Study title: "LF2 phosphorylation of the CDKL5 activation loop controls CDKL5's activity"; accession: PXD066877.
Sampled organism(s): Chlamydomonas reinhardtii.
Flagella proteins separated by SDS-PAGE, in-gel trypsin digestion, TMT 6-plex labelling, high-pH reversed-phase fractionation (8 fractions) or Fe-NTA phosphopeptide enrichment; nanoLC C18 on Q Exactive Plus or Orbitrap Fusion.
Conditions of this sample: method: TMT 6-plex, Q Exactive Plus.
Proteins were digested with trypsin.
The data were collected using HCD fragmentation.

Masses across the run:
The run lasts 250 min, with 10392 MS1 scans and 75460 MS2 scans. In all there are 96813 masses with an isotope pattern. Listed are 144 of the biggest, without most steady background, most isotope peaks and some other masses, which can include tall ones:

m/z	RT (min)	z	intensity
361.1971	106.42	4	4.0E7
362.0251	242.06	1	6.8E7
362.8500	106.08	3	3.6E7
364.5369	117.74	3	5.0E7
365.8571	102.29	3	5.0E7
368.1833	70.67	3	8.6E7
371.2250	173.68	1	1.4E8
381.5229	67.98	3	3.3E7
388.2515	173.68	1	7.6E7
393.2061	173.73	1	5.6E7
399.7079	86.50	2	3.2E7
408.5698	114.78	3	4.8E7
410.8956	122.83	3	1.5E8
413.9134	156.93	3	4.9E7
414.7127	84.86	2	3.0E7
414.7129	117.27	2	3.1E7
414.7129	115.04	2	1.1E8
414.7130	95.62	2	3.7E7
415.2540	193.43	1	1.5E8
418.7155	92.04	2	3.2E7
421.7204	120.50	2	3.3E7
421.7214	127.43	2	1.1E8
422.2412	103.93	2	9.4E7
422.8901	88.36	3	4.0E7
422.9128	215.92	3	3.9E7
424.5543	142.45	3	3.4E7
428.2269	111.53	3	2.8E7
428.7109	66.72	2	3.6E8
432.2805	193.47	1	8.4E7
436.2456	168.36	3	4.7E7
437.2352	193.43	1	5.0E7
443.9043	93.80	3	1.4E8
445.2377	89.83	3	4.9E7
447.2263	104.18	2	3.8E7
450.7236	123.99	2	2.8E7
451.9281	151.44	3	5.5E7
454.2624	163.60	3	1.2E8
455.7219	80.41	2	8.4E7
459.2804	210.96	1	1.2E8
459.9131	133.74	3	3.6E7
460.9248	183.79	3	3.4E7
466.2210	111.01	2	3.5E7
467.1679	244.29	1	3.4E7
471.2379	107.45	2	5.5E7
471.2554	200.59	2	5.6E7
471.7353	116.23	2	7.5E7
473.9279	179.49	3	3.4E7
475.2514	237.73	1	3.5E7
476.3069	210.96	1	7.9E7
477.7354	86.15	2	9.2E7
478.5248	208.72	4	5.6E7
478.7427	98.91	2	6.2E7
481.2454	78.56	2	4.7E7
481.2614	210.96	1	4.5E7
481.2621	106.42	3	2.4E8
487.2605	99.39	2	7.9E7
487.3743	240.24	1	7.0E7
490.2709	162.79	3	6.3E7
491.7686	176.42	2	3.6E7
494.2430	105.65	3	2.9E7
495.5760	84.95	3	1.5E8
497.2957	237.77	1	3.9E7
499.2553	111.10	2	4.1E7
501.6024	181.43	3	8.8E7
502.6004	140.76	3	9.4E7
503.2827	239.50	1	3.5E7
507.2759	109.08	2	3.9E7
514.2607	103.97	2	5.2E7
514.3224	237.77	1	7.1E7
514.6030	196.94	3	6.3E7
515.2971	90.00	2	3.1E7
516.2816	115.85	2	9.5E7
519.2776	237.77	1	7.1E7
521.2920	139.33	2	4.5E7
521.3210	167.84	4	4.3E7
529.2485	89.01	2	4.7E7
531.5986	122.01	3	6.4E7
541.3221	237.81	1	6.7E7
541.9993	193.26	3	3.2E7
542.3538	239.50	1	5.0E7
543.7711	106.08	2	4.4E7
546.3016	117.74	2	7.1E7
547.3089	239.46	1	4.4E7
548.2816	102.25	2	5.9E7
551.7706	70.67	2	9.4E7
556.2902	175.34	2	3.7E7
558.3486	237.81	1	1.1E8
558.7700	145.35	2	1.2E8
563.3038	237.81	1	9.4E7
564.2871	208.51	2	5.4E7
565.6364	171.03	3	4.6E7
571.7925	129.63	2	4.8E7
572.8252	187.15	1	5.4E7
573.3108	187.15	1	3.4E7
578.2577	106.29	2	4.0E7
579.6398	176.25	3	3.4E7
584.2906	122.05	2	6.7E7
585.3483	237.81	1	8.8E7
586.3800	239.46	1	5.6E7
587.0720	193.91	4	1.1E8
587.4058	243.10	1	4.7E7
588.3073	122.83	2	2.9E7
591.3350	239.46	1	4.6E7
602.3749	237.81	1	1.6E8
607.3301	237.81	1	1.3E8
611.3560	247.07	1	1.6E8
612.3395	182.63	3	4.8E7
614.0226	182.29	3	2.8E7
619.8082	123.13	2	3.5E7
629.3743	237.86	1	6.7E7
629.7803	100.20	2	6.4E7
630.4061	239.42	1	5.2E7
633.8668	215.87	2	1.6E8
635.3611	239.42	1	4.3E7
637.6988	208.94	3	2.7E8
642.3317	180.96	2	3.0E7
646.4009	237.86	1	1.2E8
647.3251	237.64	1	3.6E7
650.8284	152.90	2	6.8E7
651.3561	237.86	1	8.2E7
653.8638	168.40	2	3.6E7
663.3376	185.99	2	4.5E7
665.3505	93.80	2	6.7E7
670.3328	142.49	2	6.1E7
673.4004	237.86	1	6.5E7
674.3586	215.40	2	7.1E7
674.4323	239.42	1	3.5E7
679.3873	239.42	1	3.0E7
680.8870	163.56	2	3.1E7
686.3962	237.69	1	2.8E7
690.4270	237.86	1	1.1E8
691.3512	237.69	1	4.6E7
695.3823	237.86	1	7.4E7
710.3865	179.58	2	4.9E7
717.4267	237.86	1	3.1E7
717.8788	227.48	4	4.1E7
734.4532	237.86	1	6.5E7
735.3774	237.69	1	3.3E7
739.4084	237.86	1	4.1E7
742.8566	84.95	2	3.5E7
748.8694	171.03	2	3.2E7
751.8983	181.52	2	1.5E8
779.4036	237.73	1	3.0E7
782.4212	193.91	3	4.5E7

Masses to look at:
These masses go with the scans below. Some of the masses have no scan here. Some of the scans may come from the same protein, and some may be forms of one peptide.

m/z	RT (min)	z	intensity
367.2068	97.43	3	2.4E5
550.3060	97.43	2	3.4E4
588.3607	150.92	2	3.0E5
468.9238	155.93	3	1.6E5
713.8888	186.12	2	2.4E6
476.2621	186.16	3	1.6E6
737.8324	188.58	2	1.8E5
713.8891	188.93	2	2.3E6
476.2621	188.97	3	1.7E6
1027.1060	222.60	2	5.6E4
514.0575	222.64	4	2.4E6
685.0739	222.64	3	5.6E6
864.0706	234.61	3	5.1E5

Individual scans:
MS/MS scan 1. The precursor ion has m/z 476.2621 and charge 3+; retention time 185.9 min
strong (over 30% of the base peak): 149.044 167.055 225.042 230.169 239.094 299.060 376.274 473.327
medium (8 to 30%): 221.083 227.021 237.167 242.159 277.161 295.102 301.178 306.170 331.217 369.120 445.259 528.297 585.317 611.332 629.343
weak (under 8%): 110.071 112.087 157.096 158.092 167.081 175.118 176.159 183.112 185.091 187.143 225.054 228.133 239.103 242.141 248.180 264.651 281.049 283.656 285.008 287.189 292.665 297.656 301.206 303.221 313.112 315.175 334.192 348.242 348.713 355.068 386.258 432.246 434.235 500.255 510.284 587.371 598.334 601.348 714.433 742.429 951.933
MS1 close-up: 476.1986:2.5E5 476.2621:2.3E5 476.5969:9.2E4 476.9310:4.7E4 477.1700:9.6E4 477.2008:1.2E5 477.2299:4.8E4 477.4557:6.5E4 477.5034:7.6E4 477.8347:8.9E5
Leading candidate: (tmt)-TNT(ph)TLNPK(tmt) 0.95; alternatively (tmt)-TNTT(ph)LNPK(tmt) 0.05
Identified fragments, taking the likeliest candidate:
230.169: intact tag
237.167: y2++
303.221: a1
331.217: b1
376.274: y1
445.259: b2
473.327: y2
528.297: b3-H3PO4
587.371: y3
629.343: b4-H3PO4
742.429: b5-H3PO4

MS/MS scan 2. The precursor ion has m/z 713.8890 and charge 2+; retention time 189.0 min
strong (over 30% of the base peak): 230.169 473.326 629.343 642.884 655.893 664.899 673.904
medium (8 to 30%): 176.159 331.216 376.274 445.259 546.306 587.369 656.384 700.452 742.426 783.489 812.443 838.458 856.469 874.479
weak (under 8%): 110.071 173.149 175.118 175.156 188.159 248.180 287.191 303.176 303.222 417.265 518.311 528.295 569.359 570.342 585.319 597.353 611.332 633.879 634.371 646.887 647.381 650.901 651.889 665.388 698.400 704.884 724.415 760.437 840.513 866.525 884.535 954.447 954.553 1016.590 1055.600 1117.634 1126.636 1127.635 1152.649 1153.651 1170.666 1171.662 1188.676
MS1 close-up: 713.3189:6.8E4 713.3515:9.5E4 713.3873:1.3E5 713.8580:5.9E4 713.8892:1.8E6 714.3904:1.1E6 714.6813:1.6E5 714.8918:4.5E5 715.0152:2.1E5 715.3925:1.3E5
The same neutral mass as scan 1, in a different charge state, but 3 min later. A modification may sit on another residue here, which would move the fragments between the two sites. Shared peaks include scan 1's b1, b2, y1, y2 and y3.
Leading candidate: (tmt)-TNTT(ph)LNPK(tmt) 0.98
Identified fragments:
230.169: intact tag
303.222: a1
331.216: b1
376.274: y1
417.265: a2
445.259: b2
473.326: y2
518.311: a3
528.295: b3-H2O
546.306: b3
569.359: y3-H2O
570.342: y3-NH3
587.369: y3
629.343: b4-H3PO4
664.899: parent-H3PO4++
700.452: y4
704.884: parent-H2O++
742.426: b5-H3PO4
783.489: y5-H3PO4
856.469: b6-H3PO4
884.535: y6-H3PO4
954.447: b6

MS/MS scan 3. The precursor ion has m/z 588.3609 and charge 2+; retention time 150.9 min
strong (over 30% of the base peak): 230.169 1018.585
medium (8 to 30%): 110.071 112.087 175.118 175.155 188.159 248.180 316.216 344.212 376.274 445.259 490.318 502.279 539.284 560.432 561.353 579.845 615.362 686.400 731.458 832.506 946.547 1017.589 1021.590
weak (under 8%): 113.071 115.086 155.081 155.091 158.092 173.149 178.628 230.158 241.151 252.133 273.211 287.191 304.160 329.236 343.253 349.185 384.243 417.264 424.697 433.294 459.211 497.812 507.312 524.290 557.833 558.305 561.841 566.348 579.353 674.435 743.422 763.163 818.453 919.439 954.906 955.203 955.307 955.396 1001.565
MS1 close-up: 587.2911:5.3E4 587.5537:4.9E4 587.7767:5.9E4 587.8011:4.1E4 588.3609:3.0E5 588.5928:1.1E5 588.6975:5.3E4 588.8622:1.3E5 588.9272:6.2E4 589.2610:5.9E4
Leading candidate: (tmt)-NTGIAGGK(tmt) 0.99
Identified fragments:
230.169: intact tag
316.216: a1
344.212: b1
376.274: y1
417.264: a2
433.294: y2
445.259: b2
490.318: y3
502.279: b3
561.353: y4
579.353: parent-H2O++
579.845: parent-NH3++
615.362: b4
674.435: y5
686.400: b5
731.458: y6
743.422: b6
832.506: y7

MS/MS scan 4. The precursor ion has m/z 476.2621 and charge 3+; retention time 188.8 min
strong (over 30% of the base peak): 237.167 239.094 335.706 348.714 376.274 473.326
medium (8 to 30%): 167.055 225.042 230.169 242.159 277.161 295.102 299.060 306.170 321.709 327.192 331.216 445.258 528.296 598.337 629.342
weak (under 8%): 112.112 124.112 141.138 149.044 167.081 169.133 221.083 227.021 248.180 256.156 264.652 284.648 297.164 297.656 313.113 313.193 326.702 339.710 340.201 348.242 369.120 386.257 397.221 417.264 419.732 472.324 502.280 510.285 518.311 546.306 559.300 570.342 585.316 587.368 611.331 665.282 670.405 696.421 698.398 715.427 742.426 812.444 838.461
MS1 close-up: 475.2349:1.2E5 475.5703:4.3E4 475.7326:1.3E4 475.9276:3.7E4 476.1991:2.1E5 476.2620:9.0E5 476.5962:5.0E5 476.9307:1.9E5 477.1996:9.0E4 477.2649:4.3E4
Same precursor as scan 1, but 3 min later. A modification may sit on another residue here, which would move the fragments between the two sites. The peaks in common include that scan's b1, b2, y1, y2, y2++ and y3.
Leading candidate: (tmt)-TNTT(ph)LNPK(tmt) 0.85; alternatively (tmt)-TNT(ph)TLNPK(tmt) 0.15
Identified fragments, taking the likeliest candidate:
230.169: intact tag
237.167: y2++
331.216: b1
376.274: y1
417.264: a2
445.258: b2
473.326: y2
518.311: a3
528.296: b3-H2O
546.306: b3
570.342: y3-NH3
587.368: y3
629.342: b4-H3PO4
742.426: b5-H3PO4

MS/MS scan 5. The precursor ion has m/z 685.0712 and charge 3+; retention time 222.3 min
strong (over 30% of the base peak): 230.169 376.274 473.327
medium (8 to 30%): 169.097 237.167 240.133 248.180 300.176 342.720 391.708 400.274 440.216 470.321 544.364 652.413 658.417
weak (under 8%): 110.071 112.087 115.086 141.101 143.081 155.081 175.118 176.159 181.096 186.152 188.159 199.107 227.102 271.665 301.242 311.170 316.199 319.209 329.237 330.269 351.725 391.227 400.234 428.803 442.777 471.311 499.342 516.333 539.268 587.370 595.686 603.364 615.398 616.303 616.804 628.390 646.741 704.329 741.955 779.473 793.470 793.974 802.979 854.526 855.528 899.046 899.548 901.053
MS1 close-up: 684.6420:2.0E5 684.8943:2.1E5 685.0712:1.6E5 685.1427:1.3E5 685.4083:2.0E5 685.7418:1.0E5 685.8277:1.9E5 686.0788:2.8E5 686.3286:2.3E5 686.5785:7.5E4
Compared with scan 1, the neutral mass is about 626.43 Da heavier. Shared peaks include scan 1's y1, y2, y2++ and y3.
Leading candidate: (tmt)-VAVK(tmt)T(ph)NTTLNPK(tmt) 0.60; alternatively (tmt)-VAVK(tmt)TNTT(ph)LNPK(tmt) 0.20; alternatively (tmt)-VAVK(tmt)TNT(ph)TLNPK(tmt) 0.15
Identified fragments, taking the likeliest candidate:
230.169: intact tag
237.167: y2++
301.242: a1
329.237: b1
376.274: y1
400.274: b2
428.803: b4++
470.321: b5-H3PO4++
473.327: y2
499.342: b3
587.370: y3
628.390: b8-H3PO4++
652.413: parent-H3PO4+++
741.955: b10-H3PO4++

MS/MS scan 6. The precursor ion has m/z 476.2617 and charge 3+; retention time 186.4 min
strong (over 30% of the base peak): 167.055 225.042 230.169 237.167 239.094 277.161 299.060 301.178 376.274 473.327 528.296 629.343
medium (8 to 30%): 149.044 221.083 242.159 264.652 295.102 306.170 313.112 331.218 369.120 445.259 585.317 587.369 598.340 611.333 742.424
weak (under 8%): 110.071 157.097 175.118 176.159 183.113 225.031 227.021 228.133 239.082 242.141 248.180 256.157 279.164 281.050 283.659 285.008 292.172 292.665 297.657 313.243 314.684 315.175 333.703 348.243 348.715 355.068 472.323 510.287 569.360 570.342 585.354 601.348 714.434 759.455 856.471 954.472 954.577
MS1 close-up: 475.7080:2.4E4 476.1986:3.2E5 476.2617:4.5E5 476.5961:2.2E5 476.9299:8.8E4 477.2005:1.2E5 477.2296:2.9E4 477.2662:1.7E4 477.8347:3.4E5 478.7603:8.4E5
The same neutral mass as scan 2, in a different charge state, but 3 min earlier. A modification may sit on another residue here, which would move the fragments between the two sites. The peaks in common include scan 2's b1, b2, y1, y2 and y3.
Leading candidate: (tmt)-TNT(ph)TLNPK(tmt) 0.95
Identified fragments:
230.169: intact tag
237.167: y2++
331.218: b1
376.274: y1
445.259: b2
473.327: y2
528.296: b3-H3PO4
569.360: y3-H2O
570.342: y3-NH3
587.369: y3
629.343: b4-H3PO4
742.424: b5-H3PO4
856.471: b6-H3PO4

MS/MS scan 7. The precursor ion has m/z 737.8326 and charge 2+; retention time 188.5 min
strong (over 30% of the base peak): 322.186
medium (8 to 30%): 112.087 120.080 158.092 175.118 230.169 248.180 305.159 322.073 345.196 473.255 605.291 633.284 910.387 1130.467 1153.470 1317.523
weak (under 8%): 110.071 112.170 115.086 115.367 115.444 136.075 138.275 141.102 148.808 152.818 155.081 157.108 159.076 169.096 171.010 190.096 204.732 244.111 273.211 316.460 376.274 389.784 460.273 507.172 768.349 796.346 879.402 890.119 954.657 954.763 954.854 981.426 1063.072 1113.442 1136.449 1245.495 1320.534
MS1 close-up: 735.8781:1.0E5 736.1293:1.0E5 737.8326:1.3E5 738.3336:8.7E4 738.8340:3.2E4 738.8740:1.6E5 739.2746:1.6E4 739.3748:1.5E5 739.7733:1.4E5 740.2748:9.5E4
Leading candidate: (tmt)-DQC(cam)YNAGDFR 0.99
Identified fragments:
112.087: imm(R-NH3)
120.080: imm(F)
136.075: imm(Y)
157.108: y1-H2O
158.092: y1-NH3
175.118: y1
230.169: intact tag
305.159: y2-NH3
322.186: y2
345.196: b1
473.255: b2
605.291: a3
633.284: b3
768.349: a4
796.346: b4
910.387: b5
981.426: b6
1113.442: y9-NH3
1130.467: y9
1136.449: b8-NH3
1153.470: b8

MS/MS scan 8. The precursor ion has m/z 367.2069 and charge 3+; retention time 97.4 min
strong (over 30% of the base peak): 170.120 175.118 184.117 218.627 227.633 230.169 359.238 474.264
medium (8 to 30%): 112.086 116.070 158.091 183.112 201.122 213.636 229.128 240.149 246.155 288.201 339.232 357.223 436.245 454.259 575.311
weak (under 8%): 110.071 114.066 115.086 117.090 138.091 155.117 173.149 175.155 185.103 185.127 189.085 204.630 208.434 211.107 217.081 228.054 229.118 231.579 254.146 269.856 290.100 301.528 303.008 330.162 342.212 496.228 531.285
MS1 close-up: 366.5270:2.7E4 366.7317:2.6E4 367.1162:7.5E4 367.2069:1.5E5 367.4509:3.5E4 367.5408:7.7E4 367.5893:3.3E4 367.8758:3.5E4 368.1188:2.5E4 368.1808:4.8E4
Leading candidate: (tmt)-HSATDLAR 0.99
Identified fragments:
110.071: imm(H)
112.086: imm(R-NH3)
158.091: y1-NH3
175.118: y1
184.117: b1++
185.127: internal-LA
189.085: internal-TD-CO
201.122: internal-DL-CO
217.081: internal-TD
218.627: b2-H2O++
227.633: b2++
229.118: internal-DL
229.128: y2-NH3
230.169: intact tag
246.155: y2
254.146: b3-H2O++
330.162: internal-TDL
339.232: a1
342.212: y3-NH3
359.238: y3
436.245: b2-H2O
454.259: b2
474.264: y4
575.311: y5

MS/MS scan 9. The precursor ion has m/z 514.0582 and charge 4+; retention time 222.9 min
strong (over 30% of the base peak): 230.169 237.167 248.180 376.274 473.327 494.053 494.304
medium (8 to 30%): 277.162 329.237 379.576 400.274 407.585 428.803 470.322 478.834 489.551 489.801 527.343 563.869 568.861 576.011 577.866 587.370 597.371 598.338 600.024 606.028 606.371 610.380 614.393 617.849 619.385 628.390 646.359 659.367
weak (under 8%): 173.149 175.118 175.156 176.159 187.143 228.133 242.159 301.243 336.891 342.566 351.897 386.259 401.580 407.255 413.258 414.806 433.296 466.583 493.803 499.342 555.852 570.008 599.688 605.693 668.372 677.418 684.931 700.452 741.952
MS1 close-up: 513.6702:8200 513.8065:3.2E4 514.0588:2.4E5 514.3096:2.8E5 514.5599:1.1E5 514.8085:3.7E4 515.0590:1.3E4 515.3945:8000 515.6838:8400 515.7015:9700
Compared with scan 1, this peptide measures about 626.44 Da heavier. The peaks in common include scan 1's y1, y2, y2++ and y3.
Leading candidate: (tmt)-VAVK(tmt)T(ph)NTTLNPK(tmt) 0.95
Identified fragments:
228.133: internal-LN
230.169: intact tag
237.167: y2++
301.243: a1
329.237: b1
376.274: y1
400.274: b2
428.803: b4++
470.322: b5-H3PO4++
473.327: y2
499.342: b3
527.343: b6-H3PO4++
577.866: b7-H3PO4++
587.370: y3
617.849: b7-H2O++
628.390: b8-H3PO4++
668.372: b8-H2O++
684.931: b9-H3PO4++
700.452: y4
741.952: b10-H3PO4++

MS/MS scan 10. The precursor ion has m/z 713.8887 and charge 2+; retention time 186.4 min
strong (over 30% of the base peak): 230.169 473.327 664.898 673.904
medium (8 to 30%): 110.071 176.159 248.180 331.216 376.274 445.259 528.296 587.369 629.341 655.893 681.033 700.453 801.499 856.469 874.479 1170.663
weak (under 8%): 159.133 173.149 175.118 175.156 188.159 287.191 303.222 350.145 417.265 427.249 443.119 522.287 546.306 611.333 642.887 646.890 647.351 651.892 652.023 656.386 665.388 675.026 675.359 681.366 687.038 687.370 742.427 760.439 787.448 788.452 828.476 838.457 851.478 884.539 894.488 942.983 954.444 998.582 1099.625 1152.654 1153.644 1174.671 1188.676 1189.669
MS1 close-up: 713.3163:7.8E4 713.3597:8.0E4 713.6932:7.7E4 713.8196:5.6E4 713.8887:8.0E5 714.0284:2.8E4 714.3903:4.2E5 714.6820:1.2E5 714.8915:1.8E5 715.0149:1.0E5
The same neutral mass as scan 6, in a different charge state and at about the same time. The peaks in common include that scan's b1, b2, y1, y2 and y3.
Leading candidate: (tmt)-TNT(ph)TLNPK(tmt) 0.80; alternatively (tmt)-TNTT(ph)LNPK(tmt) 0.20
Identified fragments, taking the likeliest candidate:
230.169: intact tag
303.222: a1
331.216: b1
376.274: y1
417.265: a2
427.249: b2-H2O
445.259: b2
473.327: y2
528.296: b3-H3PO4
587.369: y3
629.341: b4-H3PO4
664.898: parent-H3PO4++
700.453: y4
742.427: b5-H3PO4
801.499: y5
856.469: b6-H3PO4
884.539: y6-H3PO4
954.444: b6
998.582: y7-H3PO4

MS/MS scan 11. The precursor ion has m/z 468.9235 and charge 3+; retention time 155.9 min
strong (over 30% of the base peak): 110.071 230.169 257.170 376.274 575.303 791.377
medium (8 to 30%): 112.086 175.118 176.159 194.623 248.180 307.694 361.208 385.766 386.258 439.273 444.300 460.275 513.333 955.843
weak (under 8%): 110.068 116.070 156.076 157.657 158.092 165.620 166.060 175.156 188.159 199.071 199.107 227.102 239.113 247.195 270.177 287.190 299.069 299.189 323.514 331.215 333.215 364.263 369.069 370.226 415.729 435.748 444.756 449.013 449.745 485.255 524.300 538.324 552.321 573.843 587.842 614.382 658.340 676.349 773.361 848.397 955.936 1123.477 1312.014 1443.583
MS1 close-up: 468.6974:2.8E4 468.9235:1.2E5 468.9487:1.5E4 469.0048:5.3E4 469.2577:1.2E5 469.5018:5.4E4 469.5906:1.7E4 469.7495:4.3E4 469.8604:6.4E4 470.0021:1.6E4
Leading candidate: (tmt)-MVDTDTHK(tmt) 0.99
Identified fragments:
110.071: imm(H)
230.169: intact tag
239.113: internal-TH
257.170: y2++
307.694: y3++
333.215: a1
361.208: b1
376.274: y1
415.729: y5++
460.275: b2
513.333: y2
575.303: b3
614.382: y3
658.340: b4-H2O
676.349: b4
773.361: b5-H2O
791.377: b5

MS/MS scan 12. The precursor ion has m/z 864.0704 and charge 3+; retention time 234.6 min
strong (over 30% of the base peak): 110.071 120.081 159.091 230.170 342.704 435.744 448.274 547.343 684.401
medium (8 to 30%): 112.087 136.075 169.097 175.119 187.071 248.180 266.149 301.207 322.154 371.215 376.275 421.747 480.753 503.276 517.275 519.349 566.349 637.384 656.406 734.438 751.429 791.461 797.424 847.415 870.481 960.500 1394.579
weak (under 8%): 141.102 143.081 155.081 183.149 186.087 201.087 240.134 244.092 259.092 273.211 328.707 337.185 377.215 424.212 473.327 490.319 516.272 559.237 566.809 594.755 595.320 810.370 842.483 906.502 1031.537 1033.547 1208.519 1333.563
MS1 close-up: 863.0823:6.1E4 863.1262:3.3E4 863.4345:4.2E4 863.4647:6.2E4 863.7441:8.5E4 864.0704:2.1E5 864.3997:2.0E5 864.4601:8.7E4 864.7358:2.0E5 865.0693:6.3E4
Leading candidate: no reliable match

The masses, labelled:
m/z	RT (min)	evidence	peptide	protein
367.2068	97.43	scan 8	(tmt)-HSATDLAR	RIB72 protein (Q8LKK4)
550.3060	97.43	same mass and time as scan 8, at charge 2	(tmt)-HSATDLAR	RIB72 protein (Q8LKK4)
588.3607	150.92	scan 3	(tmt)-NTGIAGGK(tmt)	RIB72 protein (Q8LKK4)
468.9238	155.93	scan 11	(tmt)-MVDTDTHK(tmt)	RIB72 protein (Q8LKK4)
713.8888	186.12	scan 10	(tmt)-TNT(ph)TLNPK(tmt) (site uncertain)	RIB72 protein (Q8LKK4)
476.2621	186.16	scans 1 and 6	(tmt)-TNT(ph)TLNPK(tmt)	RIB72 protein (Q8LKK4)
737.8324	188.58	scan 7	(tmt)-DQC(cam)YNAGDFR	RIB72 protein (Q8LKK4)
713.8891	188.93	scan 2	(tmt)-TNTT(ph)LNPK(tmt)	RIB72 protein (Q8LKK4)
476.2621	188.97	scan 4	(tmt)-TNTT(ph)LNPK(tmt) (site uncertain)	RIB72 protein (Q8LKK4)
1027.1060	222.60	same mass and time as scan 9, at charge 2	(tmt)-VAVK(tmt)T(ph)NTTLNPK(tmt)	RIB72 protein (Q8LKK4)
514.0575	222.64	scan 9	(tmt)-VAVK(tmt)T(ph)NTTLNPK(tmt)	RIB72 protein (Q8LKK4)
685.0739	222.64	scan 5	(tmt)-VAVK(tmt)T(ph)NTTLNPK(tmt) (site uncertain)	RIB72 protein (Q8LKK4)
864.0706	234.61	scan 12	unassigned	-

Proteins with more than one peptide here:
- Scans 1, 2, 3, 4, 5, 6, 7, 8, 9, 10 and 11: 6 peptides of RIB72 protein (CHLRE_02g091700v5, Q8LKK4). These scans cover residues 330-341, 345-354, 452-467 and 489-496 of its 635 residues.